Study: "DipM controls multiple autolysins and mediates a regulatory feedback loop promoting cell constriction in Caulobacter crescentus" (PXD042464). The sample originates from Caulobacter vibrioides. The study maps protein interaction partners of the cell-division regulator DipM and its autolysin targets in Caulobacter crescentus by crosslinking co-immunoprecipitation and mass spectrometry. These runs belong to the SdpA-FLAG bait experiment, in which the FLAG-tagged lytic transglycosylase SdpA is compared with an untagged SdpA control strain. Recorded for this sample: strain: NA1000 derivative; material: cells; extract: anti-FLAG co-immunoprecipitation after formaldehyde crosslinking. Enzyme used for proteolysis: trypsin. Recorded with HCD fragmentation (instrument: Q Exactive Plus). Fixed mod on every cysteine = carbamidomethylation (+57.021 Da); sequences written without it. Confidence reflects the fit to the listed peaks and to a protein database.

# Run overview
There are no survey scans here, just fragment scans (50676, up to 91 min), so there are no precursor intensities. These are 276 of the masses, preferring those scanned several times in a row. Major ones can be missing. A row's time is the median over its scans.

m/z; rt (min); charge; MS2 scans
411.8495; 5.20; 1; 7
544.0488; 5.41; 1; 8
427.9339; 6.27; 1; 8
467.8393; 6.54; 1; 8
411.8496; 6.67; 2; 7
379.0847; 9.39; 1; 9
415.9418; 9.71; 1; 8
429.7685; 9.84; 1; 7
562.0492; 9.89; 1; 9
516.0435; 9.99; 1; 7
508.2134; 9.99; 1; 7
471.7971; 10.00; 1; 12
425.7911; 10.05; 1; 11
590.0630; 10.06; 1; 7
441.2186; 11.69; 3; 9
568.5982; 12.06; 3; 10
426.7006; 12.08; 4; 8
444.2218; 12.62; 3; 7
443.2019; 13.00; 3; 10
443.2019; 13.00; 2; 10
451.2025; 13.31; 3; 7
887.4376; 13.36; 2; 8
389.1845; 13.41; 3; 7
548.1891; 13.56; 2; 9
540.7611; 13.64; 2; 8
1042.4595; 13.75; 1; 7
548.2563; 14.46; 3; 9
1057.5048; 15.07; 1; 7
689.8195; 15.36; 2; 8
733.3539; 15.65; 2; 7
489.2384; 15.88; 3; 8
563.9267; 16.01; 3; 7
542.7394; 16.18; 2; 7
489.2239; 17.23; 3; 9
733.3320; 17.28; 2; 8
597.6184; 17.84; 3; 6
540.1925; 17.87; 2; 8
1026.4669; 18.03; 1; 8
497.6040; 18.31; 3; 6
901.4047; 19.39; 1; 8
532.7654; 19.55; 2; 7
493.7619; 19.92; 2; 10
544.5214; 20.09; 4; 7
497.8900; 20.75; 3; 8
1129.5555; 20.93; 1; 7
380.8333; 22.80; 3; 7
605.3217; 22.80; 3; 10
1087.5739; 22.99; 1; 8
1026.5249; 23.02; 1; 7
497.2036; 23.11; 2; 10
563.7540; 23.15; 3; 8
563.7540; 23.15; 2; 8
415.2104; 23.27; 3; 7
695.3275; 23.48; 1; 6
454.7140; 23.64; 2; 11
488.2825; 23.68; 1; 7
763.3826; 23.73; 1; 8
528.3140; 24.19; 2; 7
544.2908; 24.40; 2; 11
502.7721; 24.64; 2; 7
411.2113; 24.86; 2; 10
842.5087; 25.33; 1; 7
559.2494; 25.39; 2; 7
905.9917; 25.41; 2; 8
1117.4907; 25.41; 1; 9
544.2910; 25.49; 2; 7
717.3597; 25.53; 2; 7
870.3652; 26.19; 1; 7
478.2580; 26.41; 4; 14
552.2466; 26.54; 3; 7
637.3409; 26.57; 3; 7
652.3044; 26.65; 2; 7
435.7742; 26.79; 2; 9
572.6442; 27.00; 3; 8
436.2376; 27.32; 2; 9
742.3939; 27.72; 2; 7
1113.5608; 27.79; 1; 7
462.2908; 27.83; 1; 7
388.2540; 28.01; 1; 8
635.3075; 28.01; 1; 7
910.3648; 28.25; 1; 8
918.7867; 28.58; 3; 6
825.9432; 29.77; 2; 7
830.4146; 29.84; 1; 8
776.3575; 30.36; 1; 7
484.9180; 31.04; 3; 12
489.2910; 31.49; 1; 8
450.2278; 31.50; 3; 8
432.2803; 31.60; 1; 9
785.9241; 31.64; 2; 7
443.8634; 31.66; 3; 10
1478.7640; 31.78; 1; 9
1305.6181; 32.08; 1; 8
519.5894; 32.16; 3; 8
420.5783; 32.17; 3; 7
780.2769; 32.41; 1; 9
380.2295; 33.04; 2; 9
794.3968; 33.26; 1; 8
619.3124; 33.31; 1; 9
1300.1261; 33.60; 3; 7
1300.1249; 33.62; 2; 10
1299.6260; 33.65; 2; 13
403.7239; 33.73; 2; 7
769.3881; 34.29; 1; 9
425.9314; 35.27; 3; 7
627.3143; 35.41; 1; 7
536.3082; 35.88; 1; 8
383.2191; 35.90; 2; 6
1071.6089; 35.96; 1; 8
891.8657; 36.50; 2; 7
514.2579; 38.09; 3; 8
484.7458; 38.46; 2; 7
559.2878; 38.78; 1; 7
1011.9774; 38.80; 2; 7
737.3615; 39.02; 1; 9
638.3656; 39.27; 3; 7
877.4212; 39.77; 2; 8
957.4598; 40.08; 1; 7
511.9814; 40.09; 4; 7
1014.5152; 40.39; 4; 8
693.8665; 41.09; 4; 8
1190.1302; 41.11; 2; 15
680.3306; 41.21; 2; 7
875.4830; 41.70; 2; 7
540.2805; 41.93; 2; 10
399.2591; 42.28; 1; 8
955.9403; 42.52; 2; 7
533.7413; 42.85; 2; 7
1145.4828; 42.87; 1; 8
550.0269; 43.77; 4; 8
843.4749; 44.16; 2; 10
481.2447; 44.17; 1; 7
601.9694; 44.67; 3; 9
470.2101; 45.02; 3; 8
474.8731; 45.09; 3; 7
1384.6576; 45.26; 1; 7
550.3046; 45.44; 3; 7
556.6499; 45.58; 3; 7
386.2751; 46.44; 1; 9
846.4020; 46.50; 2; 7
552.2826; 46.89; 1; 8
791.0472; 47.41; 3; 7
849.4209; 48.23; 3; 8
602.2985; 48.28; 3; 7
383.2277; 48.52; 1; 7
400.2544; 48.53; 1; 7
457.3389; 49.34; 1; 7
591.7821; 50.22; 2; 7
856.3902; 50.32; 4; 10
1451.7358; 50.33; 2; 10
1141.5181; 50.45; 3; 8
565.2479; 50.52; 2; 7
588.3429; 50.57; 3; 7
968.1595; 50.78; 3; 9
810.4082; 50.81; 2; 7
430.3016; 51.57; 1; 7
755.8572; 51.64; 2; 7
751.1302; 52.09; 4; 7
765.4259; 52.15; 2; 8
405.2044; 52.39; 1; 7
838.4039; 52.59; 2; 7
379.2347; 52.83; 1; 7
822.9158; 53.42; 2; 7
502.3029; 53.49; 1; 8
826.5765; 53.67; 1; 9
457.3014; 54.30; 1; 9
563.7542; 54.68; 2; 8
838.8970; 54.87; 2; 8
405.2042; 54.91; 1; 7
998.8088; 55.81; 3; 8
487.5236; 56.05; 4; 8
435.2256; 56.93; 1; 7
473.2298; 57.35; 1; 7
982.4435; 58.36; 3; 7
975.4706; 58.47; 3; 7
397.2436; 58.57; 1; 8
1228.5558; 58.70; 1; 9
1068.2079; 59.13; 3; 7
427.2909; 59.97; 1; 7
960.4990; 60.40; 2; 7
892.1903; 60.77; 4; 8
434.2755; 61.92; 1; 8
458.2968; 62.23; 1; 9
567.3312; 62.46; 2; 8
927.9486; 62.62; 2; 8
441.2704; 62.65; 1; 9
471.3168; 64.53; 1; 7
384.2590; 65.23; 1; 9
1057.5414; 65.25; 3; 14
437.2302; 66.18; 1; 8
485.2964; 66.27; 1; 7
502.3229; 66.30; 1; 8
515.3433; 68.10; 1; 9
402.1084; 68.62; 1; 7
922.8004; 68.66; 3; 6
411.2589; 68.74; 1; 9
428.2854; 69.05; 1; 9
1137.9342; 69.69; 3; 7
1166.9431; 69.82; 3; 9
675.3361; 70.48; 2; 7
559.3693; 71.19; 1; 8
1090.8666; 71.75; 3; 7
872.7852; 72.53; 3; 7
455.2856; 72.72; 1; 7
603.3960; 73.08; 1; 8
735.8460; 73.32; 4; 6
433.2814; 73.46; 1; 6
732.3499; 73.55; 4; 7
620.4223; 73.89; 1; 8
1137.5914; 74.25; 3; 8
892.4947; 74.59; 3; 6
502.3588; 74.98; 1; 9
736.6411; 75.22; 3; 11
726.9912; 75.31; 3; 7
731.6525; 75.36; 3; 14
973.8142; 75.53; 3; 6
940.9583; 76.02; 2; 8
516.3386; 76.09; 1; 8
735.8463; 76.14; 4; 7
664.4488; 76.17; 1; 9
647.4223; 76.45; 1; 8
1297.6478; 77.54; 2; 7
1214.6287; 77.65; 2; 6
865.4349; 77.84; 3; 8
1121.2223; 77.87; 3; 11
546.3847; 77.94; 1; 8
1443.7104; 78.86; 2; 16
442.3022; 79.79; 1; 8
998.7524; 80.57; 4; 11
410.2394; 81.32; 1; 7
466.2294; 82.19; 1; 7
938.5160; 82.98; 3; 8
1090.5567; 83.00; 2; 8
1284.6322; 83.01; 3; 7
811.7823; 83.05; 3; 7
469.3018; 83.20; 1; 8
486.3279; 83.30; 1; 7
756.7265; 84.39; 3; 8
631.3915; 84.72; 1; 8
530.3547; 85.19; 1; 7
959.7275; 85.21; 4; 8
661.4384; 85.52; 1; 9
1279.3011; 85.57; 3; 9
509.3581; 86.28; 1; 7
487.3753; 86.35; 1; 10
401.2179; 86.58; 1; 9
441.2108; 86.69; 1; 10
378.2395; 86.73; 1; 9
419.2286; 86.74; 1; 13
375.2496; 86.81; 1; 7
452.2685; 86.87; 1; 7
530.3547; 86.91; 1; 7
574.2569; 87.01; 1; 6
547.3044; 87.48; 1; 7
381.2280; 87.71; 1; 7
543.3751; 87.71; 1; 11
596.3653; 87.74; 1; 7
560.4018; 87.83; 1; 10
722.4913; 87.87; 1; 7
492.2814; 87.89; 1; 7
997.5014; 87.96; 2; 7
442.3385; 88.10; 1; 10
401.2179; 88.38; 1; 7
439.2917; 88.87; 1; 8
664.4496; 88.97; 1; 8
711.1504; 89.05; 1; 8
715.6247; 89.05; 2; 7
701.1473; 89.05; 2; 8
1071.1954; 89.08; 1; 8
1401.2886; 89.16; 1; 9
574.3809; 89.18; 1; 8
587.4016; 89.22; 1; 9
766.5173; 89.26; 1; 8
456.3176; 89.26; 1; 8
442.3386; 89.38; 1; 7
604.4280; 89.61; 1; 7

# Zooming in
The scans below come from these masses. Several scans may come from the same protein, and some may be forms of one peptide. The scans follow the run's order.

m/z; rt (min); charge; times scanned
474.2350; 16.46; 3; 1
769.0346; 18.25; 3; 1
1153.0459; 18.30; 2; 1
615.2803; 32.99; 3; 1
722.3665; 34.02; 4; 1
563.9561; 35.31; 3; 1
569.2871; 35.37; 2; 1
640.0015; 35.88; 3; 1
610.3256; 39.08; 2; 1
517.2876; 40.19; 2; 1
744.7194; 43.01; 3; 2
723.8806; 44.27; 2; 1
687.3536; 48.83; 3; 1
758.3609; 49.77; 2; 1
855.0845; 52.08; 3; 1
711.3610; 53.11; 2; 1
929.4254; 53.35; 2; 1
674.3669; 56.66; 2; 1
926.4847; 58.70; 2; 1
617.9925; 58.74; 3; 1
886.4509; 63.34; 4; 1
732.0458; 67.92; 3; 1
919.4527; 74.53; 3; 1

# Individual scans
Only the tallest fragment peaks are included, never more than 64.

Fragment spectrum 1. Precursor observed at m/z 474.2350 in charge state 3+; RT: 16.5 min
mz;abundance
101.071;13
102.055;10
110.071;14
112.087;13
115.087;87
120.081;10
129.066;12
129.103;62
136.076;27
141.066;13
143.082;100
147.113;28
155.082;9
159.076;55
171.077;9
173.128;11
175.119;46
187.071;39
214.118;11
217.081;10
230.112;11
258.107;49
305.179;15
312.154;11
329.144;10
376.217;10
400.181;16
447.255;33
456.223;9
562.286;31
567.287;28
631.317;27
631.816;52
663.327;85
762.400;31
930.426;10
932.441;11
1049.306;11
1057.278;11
Possible sequences:
1. AAAADASTVTDAASAK | firm
Source protein: Lipoprotein (CCNA_03938, A0A0H3IXN5)
Peak labels:
a2	115.087
y1-H2O	129.103
int. AS-H2O	141.066
b2	143.082
y1	147.113
int. AS	159.076
int. AD	187.071
b3	214.118
int. TD	217.081
int. AAS	230.112
int. AAD	258.107
y3	305.179
int. AAAD	329.144
y4	376.217
b5	400.181
y5	447.255
y6	562.286
y7	663.327
y8	762.400

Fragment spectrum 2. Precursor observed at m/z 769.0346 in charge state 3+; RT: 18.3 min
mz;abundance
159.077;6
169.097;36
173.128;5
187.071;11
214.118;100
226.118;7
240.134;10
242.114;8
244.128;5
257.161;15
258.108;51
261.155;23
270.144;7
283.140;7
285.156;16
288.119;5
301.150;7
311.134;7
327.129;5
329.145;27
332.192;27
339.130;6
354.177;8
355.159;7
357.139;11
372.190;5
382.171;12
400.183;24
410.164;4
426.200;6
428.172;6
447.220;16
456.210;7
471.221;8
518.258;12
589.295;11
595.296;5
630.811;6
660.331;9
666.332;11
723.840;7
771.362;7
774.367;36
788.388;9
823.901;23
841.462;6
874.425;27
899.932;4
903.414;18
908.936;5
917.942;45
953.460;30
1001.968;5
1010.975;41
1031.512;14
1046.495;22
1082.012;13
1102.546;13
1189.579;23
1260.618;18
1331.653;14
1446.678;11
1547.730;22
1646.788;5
Relative to scan 1, the neutral mass is about 884.40 Da heavier. The peaks in common include scan 1's b3 and b5. Shifted by that mass: that scan's y1 to 1031.512 (y10 here), y3 to 1189.579 (y12 here), y4 to 1260.618 (y13 here), y5 to 1331.653 (y14 here), y6 to 1446.678 (y15 here).
Possible sequences:
1. AAAADASTVTDAASAKDQAAADANK | firm
Source protein: Lipoprotein (CCNA_03938, A0A0H3IXN5)
Peak labels:
int. AS	159.077
int. AD	187.071
b3	214.118
y2-NH3	244.128
a4	257.161
int. AAD	258.108
y2	261.155
b4	285.156
int. TDA	288.119
int. AASA	301.150
int. AAAD	329.145
y3	332.192
a5	372.190
b5-H2O	382.171
b5	400.183
y4	447.220
b6	471.221
y5	518.258
y6	589.295
y12^2+	595.296
y13^2+	630.811
y7	660.331
y14^2+	666.332
y15^2+	723.840
y8-NH3	771.362
y16^2+	774.367
y8	788.388
y17^2+	823.901
y18^2+	874.425
y9	903.414
y19-H2O^2+	908.936
y19^2+	917.942
y20^2+	953.460
y21-H2O^2+	1001.968
y21^2+	1010.975
y10	1031.512
y22^2+	1046.495
y23^2+	1082.012
y11	1102.546
y12	1189.579
y13	1260.618
y14	1331.653
y15	1446.678
y16	1547.730
y17	1646.788

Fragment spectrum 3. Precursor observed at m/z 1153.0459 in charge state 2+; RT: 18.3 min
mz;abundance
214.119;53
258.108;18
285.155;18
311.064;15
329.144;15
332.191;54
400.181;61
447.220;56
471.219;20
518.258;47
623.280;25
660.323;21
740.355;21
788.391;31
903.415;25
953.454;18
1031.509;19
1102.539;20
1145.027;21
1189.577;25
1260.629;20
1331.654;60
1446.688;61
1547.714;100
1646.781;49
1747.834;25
The same neutral mass as scan 2, at another charge and at about the same time. The peaks in common include scan 2's y11, y12, y13, y14, y15, y16, y17 and y20^2+.
Possible sequences:
1. AAAADASTVTDAASAKDQAAADANK | firm
Source protein: Lipoprotein (CCNA_03938, A0A0H3IXN5)
Peak labels:
b3	214.119
int. AAD	258.108
b4	285.155
int. AAAD	329.144
y3	332.191
b5	400.181
y4	447.220
b6	471.219
y5	518.258
y7	660.323
b9-H2O	740.355
y8	788.391
y9	903.415
y20^2+	953.454
y10	1031.509
y11	1102.539
y12	1189.577
y13	1260.629
y14	1331.654
y15	1446.688
y16	1547.714
y17	1646.781
y18	1747.834

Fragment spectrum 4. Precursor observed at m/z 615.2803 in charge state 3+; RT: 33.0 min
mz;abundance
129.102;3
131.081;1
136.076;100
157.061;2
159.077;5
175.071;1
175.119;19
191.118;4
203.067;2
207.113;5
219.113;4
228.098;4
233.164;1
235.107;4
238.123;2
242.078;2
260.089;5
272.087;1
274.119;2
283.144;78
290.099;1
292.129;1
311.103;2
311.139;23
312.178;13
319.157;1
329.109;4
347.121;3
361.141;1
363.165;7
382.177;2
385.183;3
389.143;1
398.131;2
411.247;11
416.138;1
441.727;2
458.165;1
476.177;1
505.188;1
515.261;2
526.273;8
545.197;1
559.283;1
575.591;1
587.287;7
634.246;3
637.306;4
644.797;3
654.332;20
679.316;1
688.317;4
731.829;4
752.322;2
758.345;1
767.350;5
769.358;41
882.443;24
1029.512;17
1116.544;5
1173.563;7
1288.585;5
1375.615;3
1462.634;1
Possible sequences:
1. YFASSDGSFIDQDVHR | firm
Source protein: Zinc metalloprotease (CCNA_02914, A0A0H3CAA6)
Peak labels:
int. AS-CO	131.081
imm Y	136.076
int. SS-H2O	157.061
int. AS	159.077
int. SS	175.071
y1	175.119
int. FA-CO	191.118
int. SD	203.067
int. SF-CO	207.113
int. FA	219.113
int. SF	235.107
int. SDG-H2O	242.078
int. SDG	260.089
int. SSD-H2O	272.087
int. GSF-H2O	274.119
a2	283.144
int. SSD	290.099
int. GSF	292.129
b2	311.139
y2	312.178
y5-NH3^2+	319.157
int. SSDG	347.121
b3	382.177
y6^2+	385.183
y3	411.247
y7^2+	441.727
y8^2+	515.261
y4	526.273
y10^2+	587.287
y5-NH3	637.306
y11^2+	644.797
y5	654.332
y12-H2O^2+	679.316
y12^2+	688.317
y13^2+	731.829
y14-H2O^2+	758.345
y14^2+	767.350
y6	769.358
y7	882.443
y8	1029.512
y9	1116.544
y10	1173.563
y11	1288.585
y12	1375.615

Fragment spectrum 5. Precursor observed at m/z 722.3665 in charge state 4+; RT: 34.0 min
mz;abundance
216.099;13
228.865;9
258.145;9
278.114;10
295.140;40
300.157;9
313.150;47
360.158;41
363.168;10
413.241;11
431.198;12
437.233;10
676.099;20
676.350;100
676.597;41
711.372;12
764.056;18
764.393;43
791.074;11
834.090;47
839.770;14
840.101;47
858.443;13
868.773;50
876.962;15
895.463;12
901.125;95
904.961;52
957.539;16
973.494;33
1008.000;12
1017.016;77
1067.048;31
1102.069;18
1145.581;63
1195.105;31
Possible sequences:
1. GQPSQVSAVSHGSSTTRFDGINVINTAR | good
Source protein: Zinc metalloprotease (CCNA_02914, A0A0H3CAA6)
Peak labels:
int. SQ	216.099
int. VSA	258.145
int. QPS-H2O	295.140
int. QPS	313.150
y26^4+	676.099
y20^3+	711.372
y22^3+	764.056
y22^3+ M+1	764.393
y24^3+	839.770
y25^3+	868.773
y26^3+	901.125
y17^2+	904.961
y9	957.539
y18^2+	973.494
y19-H2O^2+	1008.000
y19^2+	1017.016
y21^2+	1102.069
y22^2+	1145.581
y23^2+	1195.105

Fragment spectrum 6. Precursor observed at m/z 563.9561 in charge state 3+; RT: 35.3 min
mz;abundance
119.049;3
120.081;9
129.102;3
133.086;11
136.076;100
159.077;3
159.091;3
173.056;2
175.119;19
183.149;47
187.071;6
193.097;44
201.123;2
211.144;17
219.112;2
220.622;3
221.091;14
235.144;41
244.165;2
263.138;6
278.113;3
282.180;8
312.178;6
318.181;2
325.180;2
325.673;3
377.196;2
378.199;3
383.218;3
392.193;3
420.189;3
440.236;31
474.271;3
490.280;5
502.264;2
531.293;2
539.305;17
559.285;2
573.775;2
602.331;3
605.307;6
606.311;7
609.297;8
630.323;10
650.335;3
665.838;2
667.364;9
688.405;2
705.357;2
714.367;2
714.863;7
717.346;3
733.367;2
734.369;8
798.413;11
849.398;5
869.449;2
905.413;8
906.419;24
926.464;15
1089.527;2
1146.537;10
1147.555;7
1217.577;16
Possible sequences:
1. VYPIAGYGAMQVGAHR | firm
Source protein: DUF4440 domain-containing protein (CCNA_00934, A0A0H3C5Z6)
Peak labels:
imm Y	136.076
y1	175.119
int. PI-CO	183.149
int. PI	211.144
y4^2+	220.622
a2	235.144
b2	263.138
int. PIA	282.180
y2	312.178
y6-NH3^2+	325.673
y3	383.218
y4	440.236
int. PIAGY	502.264
y5	539.305
int. PIAGYG	559.285
y11^2+	573.775
y12^2+	609.297
y6-NH3	650.335
y13^2+	665.838
y6	667.364
y14^2+	714.367
y8	869.449
y9	926.464
y10	1089.527
y12	1217.577
Likely co-fragmented peptide: GYGDQDLAMR, 2+, precursor 563.25. Ions: b2 221.091, b3 278.113, y3 377.196, y4 490.280, y5 605.307, y6 733.367, y8 905.413

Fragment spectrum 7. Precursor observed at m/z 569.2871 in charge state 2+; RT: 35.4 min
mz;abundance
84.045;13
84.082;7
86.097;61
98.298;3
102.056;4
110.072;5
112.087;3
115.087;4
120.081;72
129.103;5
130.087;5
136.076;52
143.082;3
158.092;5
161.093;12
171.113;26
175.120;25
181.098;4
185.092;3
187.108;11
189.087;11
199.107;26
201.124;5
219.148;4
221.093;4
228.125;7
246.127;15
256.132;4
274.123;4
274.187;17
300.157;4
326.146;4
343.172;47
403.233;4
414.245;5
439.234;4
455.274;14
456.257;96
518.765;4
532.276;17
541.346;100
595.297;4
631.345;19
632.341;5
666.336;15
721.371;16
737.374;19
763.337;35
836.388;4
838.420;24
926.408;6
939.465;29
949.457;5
Possible sequences:
1. TPTTAASFWR | firm
Source protein: Alpha/beta hydrolase family protein (CCNA_00901, A0A0H3C6S1)
Peak labels:
imm R-NH3	112.087
imm F	120.081
y1-NH3	158.092
a2	171.113
y1	175.120
b2-H2O	181.098
b2	199.107
b3	300.157
y9^2+	518.765
y4	595.297
y5	666.336
y6	737.374
y7	838.420
y8	939.465

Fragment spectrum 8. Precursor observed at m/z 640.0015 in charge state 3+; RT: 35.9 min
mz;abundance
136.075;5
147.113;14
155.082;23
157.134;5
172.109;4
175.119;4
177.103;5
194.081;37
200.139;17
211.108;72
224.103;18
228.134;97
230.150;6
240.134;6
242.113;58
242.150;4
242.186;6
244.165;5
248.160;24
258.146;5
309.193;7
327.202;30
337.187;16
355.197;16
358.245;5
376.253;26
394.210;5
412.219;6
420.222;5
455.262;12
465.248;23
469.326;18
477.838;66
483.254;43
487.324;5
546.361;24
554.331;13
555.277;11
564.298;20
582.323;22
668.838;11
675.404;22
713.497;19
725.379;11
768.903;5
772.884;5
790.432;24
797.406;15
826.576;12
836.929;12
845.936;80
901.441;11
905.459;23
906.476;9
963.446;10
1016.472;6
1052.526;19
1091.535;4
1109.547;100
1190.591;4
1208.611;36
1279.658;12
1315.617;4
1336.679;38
Possible sequences:
1. VQPGSLGAVGFDDEGIKTK | firm
Source protein: Zinc metalloprotease (CCNA_02914, A0A0H3CAA6)
Peak labels:
y1	147.113
int. PG	155.082
a2	200.139
b2-NH3	211.108
int. PGS-H2O	224.103
b2	228.134
y2-H2O	230.150
int. GSL-H2O	240.134
int. PGS	242.113
int. LGA	242.150
int. IK	242.186
y2	248.160
int. GSL	258.146
int. PGSL	355.197
y3-H2O	358.245
y3	376.253
int. PGSLG	412.219
int. PGSLGA	483.254
y5	546.361
a6	554.331
y10^2+	555.277
b6	582.323
y13^2+	668.838
y6	675.404
y14^2+	725.379
y15^2+	768.903
y7	790.432
y16^2+	797.406
y17-H2O^2+	836.929
y17^2+	845.936
y8	905.459
y9	1052.526
y10-H2O	1091.535
y10	1109.547
y11	1208.611
y12	1279.658
y13	1336.679

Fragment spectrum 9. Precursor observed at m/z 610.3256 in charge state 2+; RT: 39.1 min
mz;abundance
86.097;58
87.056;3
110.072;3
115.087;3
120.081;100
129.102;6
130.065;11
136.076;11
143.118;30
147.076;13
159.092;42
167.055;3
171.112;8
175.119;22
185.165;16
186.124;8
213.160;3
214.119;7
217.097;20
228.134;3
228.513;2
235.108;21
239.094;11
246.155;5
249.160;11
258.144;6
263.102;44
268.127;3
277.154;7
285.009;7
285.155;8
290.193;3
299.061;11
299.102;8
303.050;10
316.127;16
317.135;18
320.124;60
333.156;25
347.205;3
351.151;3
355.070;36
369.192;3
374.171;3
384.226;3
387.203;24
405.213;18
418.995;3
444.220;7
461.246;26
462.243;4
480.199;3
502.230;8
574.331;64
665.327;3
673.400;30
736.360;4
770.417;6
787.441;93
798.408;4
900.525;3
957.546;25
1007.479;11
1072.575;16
Possible sequences:
1. FDGINVINTAR | firm
Source protein: Zinc metalloprotease (CCNA_02914, A0A0H3CAA6)
Peak labels:
imm L/I	86.097
imm N	87.056
imm F	120.081
int. GI-CO	143.118
int. GI	171.112
y1	175.119
int. VI-CO	185.165
int. NV-CO	186.124
int. VI	213.160
int. NV	214.119
int. IN	228.134
a2	235.108
y2	246.155
b2	263.102
int. GIN	285.155
b3	320.124
y3	347.205
int. GINV	384.226
y4-NH3	444.220
y4	461.246
y5	574.331
y6	673.400
y7-NH3	770.417
y7	787.441
y8	900.525
y9	957.546
y10	1072.575

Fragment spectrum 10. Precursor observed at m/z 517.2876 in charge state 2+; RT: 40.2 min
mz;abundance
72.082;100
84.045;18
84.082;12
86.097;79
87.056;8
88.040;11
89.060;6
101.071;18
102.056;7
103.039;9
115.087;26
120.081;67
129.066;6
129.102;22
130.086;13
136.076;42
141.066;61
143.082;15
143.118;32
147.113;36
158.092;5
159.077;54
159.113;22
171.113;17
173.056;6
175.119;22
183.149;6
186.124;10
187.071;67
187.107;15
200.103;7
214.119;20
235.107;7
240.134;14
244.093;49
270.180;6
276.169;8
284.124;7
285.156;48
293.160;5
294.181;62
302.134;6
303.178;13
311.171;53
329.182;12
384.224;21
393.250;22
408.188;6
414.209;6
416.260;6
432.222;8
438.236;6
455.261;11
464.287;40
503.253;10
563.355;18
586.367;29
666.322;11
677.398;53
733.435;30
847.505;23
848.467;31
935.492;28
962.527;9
Possible sequences:
1. ADGLNVAVFK | firm
Source protein: DUF3576 domain-containing protein (CCNA_03864, A0A0H3CEJ8)
Peak labels:
imm V	72.082
imm K-NH3	84.082
imm L/I	86.097
imm N	87.056
imm D	88.040
imm F	120.081
y1-H2O	129.102
y1-NH3	130.086
int. GL-CO	143.118
y1	147.113
a2	159.077
int. GL	171.113
int. DG	173.056
int. NV-CO	186.124
b2	187.071
int. NV	214.119
b3	244.093
int. VAV	270.180
y2-H2O	276.169
int. GLN	285.156
y2	294.181
int. GLNV	384.224
y3	393.250
y4	464.287
y5	563.355
y6	677.398
y8	847.505
y9	962.527
Likely co-fragmented peptide: VSDFGLQLR, 2+, precursor 517.78. Ions: y1 175.119, b2 187.107, b3 302.134, y3 416.260, y5 586.367, y6 733.435, y7 848.467, y8 935.492

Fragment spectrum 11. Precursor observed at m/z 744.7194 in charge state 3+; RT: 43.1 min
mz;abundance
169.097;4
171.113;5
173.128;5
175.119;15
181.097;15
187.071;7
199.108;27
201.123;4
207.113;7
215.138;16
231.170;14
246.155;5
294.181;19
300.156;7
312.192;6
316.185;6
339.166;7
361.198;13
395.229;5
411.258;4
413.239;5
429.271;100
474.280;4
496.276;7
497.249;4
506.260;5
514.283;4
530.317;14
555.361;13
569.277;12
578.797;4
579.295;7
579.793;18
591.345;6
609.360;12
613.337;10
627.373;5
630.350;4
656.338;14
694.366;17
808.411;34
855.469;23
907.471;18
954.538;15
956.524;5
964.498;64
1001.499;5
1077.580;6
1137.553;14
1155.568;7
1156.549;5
Possible sequences:
1. LGGGEKAPATEGSIGVNGYLWR | firm
Source protein: DUF3576 domain-containing protein (CCNA_03864, A0A0H3CEJ8)
Peak labels:
b2	171.113
y1	175.119
y2	361.198
y3	474.280
b11-H2O^2+	497.249
b11^2+	506.260
b13-H2O^2+	569.277
b7	613.337
y5	694.366
y6	808.411
y7	907.471
y8	964.498
y9	1077.580
b13-H2O	1137.553
b13	1155.568

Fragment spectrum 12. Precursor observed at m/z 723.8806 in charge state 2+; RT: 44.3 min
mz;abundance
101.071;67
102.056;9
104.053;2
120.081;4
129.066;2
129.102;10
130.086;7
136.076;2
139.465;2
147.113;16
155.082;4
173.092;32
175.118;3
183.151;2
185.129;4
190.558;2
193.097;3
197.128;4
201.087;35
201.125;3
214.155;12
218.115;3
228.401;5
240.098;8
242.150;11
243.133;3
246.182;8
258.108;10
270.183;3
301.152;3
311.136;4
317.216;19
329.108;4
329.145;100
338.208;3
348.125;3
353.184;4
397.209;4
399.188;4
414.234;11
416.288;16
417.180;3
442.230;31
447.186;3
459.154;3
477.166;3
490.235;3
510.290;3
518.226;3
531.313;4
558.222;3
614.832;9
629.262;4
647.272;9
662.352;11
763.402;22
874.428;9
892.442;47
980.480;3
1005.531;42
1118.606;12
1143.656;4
Possible sequences:
1. AEQLIETMDVAVK | firm
Source protein: Zinc metalloprotease (CCNA_02914, A0A0H3CAA6)
Peak labels:
imm Q	101.071
imm E	102.056
imm M	104.053
y1-H2O	129.102
y1-NH3	130.086
y1	147.113
a2	173.092
b2	201.087
int. QL-CO	214.155
int. EQ-H2O	240.098
int. QL	242.150
int. IE	243.133
y2	246.182
int. EQ	258.108
int. VAV	270.183
a3	301.152
b3-H2O	311.136
y3	317.216
b3	329.145
int. TMD	348.125
a4	414.234
y4	416.288
int. MDVA	417.180
b4	442.230
int. ETMD	477.166
y5	531.313
y11-H2O^2+	614.832
y6	662.352
y7	763.402
y8-H2O	874.428
y8	892.442
y9	1005.531
y10	1118.606

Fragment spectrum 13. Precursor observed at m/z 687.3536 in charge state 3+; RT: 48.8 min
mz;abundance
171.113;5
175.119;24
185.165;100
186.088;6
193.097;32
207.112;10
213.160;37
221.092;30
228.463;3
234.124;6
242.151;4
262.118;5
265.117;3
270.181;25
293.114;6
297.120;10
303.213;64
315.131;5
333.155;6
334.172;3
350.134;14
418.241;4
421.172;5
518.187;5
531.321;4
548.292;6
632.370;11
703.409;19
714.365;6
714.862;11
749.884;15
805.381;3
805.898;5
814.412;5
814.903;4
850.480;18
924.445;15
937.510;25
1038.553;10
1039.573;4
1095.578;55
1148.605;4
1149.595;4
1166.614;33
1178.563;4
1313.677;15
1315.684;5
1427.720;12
Possible sequences:
1. VLGYEANFAGTSFATLDKR | firm
Source protein: Zinc metalloprotease (CCNA_02914, A0A0H3CAA6)
Peak labels:
int. LG	171.113
y1	175.119
a2	185.165
int. AN	186.088
int. GY-CO	193.097
b2	213.160
int. GY	221.092
int. NF-CO	234.124
int. NF	262.118
int. YE-CO	265.117
b3	270.181
int. YE	293.114
int. EAN-H2O	297.120
y2	303.213
int. EAN	315.131
int. ANF	333.155
int. LGY	334.172
int. GYE	350.134
y3	418.241
int. GYEA	421.172
y4	531.321
y10^2+	548.292
y5	632.370
y6	703.409
y13^2+	714.365
y14^2+	749.884
y15-NH3^2+	805.898
y15^2+	814.412
y7	850.480
y17^2+	924.445
y8	937.510
y9	1038.553
y10	1095.578
y11-H2O	1148.605
y11-NH3	1149.595
y11	1166.614
y12	1313.677
y13	1427.720

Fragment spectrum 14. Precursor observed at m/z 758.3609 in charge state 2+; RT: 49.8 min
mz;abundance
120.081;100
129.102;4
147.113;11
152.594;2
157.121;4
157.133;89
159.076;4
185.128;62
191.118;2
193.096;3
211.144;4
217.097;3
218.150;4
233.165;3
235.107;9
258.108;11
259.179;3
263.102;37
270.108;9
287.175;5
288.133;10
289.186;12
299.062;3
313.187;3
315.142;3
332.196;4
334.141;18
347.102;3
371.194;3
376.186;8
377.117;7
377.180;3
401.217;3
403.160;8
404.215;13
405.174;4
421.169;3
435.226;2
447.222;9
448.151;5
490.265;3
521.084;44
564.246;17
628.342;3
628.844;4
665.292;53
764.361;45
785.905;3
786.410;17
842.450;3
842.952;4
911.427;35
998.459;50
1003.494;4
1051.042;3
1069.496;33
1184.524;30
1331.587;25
Possible sequences:
1. ALFDASFVTCDAAK | firm
Source protein: DUF4440 domain-containing protein (CCNA_00934, A0A0H3C5Z6)
Peak labels:
imm F	120.081
y1-H2O	129.102
y1	147.113
a2	157.133
int. AS	159.076
b2	185.128
int. SF-H2O	217.097
y2	218.150
int. SF	235.107
int. DAA	258.108
int. FD	263.102
y3	289.186
b3	332.196
int. FDA	334.141
int. CDA	347.102
int. LFD	376.186
y4	404.215
int. FDAS	421.169
int. SFVT	435.226
b4	447.222
int. TCDA	448.151
y5	564.246
y6	665.292
y7	764.361
y8	911.427
y9	998.459
y10	1069.496
y11	1184.524
y12	1331.587

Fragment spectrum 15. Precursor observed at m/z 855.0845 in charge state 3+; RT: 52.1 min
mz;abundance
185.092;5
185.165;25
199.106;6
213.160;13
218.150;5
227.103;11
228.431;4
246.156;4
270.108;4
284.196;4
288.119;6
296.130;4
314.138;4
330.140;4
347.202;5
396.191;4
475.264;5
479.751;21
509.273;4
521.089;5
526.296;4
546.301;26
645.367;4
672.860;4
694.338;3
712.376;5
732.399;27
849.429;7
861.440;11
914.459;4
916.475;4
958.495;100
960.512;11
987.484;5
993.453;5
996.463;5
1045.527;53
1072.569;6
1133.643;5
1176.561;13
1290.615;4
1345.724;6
Possible sequences:
1. VIANGAWGFAATNNMSPESVAQTAR | firm
Source protein: Zinc metalloprotease (CCNA_02914, A0A0H3CAA6)
Peak labels:
int. SP	185.092
a2	185.165
int. PE-CO	199.106
b2	213.160
int. PE	227.103
y2	246.156
b3	284.196
int. TNN	330.140
y3	347.202
y4	475.264
y9^2+	479.751
b6-NH3	509.273
b6	526.296
y5	546.301
y6	645.367
b7	712.376
y7	732.399
y8	861.440
b9	916.475
y9	958.495
y10	1045.527
y11	1176.561
y12	1290.615

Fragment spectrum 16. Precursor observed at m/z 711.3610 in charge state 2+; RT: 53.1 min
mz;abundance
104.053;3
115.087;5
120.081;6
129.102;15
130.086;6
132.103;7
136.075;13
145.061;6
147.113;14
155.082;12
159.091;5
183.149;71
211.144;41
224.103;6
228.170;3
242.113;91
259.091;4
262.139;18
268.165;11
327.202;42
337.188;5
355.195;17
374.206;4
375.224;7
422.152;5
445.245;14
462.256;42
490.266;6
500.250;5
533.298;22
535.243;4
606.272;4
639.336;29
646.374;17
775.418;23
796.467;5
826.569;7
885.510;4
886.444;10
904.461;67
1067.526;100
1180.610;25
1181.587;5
Possible sequences:
1. SGPLYEELASLDK | firm
Source protein: DUF4440 domain-containing protein (CCNA_00934, A0A0H3C5Z6)
Peak labels:
y1-H2O	129.102
y1-NH3	130.086
imm Y	136.075
b2	145.061
y1	147.113
int. GP	155.082
int. PL-CO	183.149
int. PL	211.144
b3-H2O	224.103
b3	242.113
int. EE	259.091
y2	262.139
int. GPL	268.165
a4	327.202
b4-H2O	337.188
b4	355.195
int. PLY	374.206
y3	375.224
y4	462.256
b5-H2O	500.250
y5	533.298
int. LYEE	535.243
y11^2+	639.336
y6	646.374
y7	775.418
y8-H2O	886.444
y8	904.461
y9	1067.526
y10	1180.610

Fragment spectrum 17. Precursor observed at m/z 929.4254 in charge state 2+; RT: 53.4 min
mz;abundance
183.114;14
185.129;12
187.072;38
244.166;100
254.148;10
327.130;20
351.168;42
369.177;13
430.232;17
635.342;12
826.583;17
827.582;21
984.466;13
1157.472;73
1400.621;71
Possible sequences:
1. EGLSAPMGMGYEYLDPK | good
Source protein: Zinc metalloprotease (CCNA_02914, A0A0H3CAA6)
Peak labels:
b2	187.072
y2	244.166
b4-H2O	369.177
y5	635.342
y8	984.466
y12	1400.621

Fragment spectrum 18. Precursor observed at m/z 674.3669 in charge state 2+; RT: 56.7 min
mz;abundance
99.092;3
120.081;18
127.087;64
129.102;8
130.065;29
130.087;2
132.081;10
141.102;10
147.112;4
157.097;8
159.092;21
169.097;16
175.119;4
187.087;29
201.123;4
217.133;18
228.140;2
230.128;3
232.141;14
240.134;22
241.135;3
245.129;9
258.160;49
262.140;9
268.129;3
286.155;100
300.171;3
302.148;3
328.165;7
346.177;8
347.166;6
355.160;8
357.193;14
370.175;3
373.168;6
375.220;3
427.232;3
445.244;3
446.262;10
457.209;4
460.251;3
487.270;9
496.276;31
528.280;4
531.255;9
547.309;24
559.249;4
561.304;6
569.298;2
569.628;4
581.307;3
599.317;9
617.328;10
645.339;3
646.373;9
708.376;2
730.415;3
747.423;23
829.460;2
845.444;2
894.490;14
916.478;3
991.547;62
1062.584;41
Possible sequences:
1. VWAPFTVTAIDK | firm
Source protein: Zinc metalloprotease (CCNA_02914, A0A0H3CAA6)
Peak labels:
imm F	120.081
y1-H2O	129.102
y1-NH3	130.087
int. AP-CO	141.102
y1	147.112
imm W	159.092
int. AP	169.097
int. TV	201.123
int. PF-CO	217.133
int. PF	245.129
a2	258.160
y2	262.140
b2	286.155
int. PFT-H2O	328.165
int. PFT	346.177
b3	357.193
y3	375.220
int. PFTV	445.244
y4	446.262
y9-H2O^2+	487.270
y9^2+	496.276
y5	547.309
int. PFTVTA	617.328
y6	646.373
y7	747.423
y8	894.490
y9	991.547
y10	1062.584

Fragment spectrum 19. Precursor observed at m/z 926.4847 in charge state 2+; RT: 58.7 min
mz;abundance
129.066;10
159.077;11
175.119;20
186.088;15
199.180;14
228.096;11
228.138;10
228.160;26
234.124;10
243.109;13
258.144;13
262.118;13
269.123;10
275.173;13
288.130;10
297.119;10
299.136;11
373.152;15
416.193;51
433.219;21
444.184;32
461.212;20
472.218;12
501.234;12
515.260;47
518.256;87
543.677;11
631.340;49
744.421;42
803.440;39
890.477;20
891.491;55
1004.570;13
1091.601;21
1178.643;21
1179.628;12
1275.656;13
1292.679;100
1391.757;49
Possible sequences:
1. AGANFVNSSLFLINEQK | firm
Source protein: Zinc metalloprotease (CCNA_02914, A0A0H3CAA6)
Peak labels:
b2	129.066
int. AN	186.088
int. NF-CO	234.124
int. GAN	243.109
y2-NH3	258.144
int. NF	262.118
y2	275.173
b4-NH3	297.119
a5	433.219
b5-NH3	444.184
b5	461.212
y4-NH3	501.234
y4	518.256
y5	631.340
y6	744.421
y7	891.491
y8	1004.570
y9	1091.601
y10	1178.643
y11-NH3	1275.656
y11	1292.679
y12	1391.757

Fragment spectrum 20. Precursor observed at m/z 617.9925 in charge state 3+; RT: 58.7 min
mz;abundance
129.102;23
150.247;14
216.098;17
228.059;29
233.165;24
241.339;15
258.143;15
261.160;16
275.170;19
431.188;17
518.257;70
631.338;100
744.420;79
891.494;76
Same neutral mass as scan 19, in a different charge state and at about the same time. The peaks in common include that scan's y2, y4, y5, y6 and y7.
Possible sequences:
1. AGANFVNSSLFLINEQK | good
Source protein: Zinc metalloprotease (CCNA_02914, A0A0H3CAA6)
Peak labels:
y1-H2O	129.102
int. LF-CO	233.165
y2-NH3	258.143
int. LF	261.160
y2	275.170
y4	518.257
y5	631.338
y6	744.420
y7	891.494

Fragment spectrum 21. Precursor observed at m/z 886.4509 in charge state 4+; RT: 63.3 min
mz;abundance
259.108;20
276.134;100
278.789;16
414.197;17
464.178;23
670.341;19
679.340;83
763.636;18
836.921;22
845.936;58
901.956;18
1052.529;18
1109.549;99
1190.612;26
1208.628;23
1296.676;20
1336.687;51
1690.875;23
Relative to scan 8, the neutral mass is about 1624.79 Da heavier. Recurring here: that scan's y9, y10, y11, y13 and y17^2+.
Possible sequences:
1. FQYGNEIVNVFADKVQPGSLGAVGFDDEGIKTK | tentative
Source protein: Zinc metalloprotease (CCNA_02914, A0A0H3CAA6), if the peptide is right
Peak labels:
b2-NH3	259.108
b2	276.134
int. GNEI	414.197
int. YGNE	464.178
y17-H2O^2+	836.921
y17^2+	845.936
y9	1052.529
y10	1109.549
y11-H2O	1190.612
y11	1208.628
y25^2+	1296.676
y13	1336.687
y17	1690.875

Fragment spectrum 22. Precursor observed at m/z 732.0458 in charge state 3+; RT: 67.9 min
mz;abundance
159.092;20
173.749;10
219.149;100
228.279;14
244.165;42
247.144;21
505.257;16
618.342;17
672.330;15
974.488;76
Possible sequences:
1. FVEASLRDPFDLWLSSSPK | tentative
Source protein: DNA topoisomerase 4 subunit B (parE, O54479), if the peptide is right
Peak labels:
imm W	159.092
a2	219.149
y2	244.165
b2	247.144
y5	505.257
y6	618.342
y17^2+	974.488

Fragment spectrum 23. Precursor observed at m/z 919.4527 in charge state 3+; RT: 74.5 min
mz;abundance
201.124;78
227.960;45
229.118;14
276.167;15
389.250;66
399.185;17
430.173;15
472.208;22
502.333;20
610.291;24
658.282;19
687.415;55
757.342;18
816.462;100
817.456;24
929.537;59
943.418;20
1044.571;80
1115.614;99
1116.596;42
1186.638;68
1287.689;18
Possible sequences:
1. DIN[+0.9840]GAWVDAPVSDQTAADIENAILTR | good
Source protein: DUF3576 domain-containing protein (CCNA_03864, A0A0H3CEJ8)
Peak labels:
a2	201.124
b2	229.118
y2	276.167
y3	389.250
int. PVSD	399.185
int. N[+0.9840]GAW	430.173
b5	472.208
y4	502.333
b6	658.282
y6	687.415
b7	757.342
y7	816.462
y8	929.537
b9	943.418
y9	1044.571
y10	1115.614
y11	1186.638
y12	1287.689

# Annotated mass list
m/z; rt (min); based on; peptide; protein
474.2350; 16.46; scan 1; AAAADASTVTDAASAK; Lipoprotein (A0A0H3IXN5)
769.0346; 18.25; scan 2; AAAADASTVTDAASAKDQAAADANK; Lipoprotein (A0A0H3IXN5)
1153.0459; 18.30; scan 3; AAAADASTVTDAASAKDQAAADANK; Lipoprotein (A0A0H3IXN5)
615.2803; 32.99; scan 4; YFASSDGSFIDQDVHR; Zinc metalloprotease (A0A0H3CAA6)
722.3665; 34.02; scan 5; GQPSQVSAVSHGSSTTRFDGINVINTAR; Zinc metalloprotease (A0A0H3CAA6)
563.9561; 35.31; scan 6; VYPIAGYGAMQVGAHR; DUF4440 domain-containing protein (A0A0H3C5Z6)
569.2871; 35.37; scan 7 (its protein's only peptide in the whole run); TPTTAASFWR; Alpha/beta hydrolase family protein (A0A0H3C6S1) (rests on one peptide)
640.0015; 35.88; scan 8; VQPGSLGAVGFDDEGIKTK; Zinc metalloprotease (A0A0H3CAA6)
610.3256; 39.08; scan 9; FDGINVINTAR; Zinc metalloprotease (A0A0H3CAA6)
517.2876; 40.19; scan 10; ADGLNVAVFK; DUF3576 domain-containing protein (A0A0H3CEJ8)
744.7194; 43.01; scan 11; LGGGEKAPATEGSIGVNGYLWR; DUF3576 domain-containing protein (A0A0H3CEJ8)
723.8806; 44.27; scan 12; AEQLIETMDVAVK; Zinc metalloprotease (A0A0H3CAA6)
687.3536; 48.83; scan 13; VLGYEANFAGTSFATLDKR; Zinc metalloprotease (A0A0H3CAA6)
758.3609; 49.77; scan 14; ALFDASFVTCDAAK; DUF4440 domain-containing protein (A0A0H3C5Z6)
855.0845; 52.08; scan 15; VIANGAWGFAATNNMSPESVAQTAR; Zinc metalloprotease (A0A0H3CAA6)
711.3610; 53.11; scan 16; SGPLYEELASLDK; DUF4440 domain-containing protein (A0A0H3C5Z6)
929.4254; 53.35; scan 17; EGLSAPMGMGYEYLDPK; Zinc metalloprotease (A0A0H3CAA6)
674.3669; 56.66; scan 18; VWAPFTVTAIDK; Zinc metalloprotease (A0A0H3CAA6)
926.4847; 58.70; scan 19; AGANFVNSSLFLINEQK; Zinc metalloprotease (A0A0H3CAA6)
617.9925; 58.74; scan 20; AGANFVNSSLFLINEQK; Zinc metalloprotease (A0A0H3CAA6)
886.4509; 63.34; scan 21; FQYGNEIVNVFADKVQPGSLGAVGFDDEGIKTK (uncertain); Zinc metalloprotease (A0A0H3CAA6), if the peptide is right
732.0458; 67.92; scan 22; FVEASLRDPFDLWLSSSPK (uncertain); parE, if the peptide is right
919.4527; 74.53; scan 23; DIN[+0.9840]GAWVDAPVSDQTAADIENAILTR; DUF3576 domain-containing protein (A0A0H3CEJ8)

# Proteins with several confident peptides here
- Scans 1, 2 and 3: 2 peptides of Lipoprotein (CCNA_03938, A0A0H3IXN5). These scans cover residues 39-63 of its 108 residues.
- Scans 4, 5, 8, 9, 12, 13, 15, 17, 18, 19 and 20: 10 peptides of Zinc metalloprotease (CCNA_02914, A0A0H3CAA6). These scans cover residues 28-40, 93-117, 177-221, 230-246, 317-335, 353-371 and 513-540 of its 543 residues. Scan 21 may belong here too.
- Scans 6, 14 and 16: 3 peptides of DUF4440 domain-containing protein (CCNA_00934, A0A0H3C5Z6). These scans cover residues 38-64 and 116-131 of its 173 residues.
- Scans 10, 11 and 23: 3 peptides of DUF3576 domain-containing protein (CCNA_03864, A0A0H3CEJ8). These scans cover residues 56-77, 126-135 and 139-164 of its 175 residues.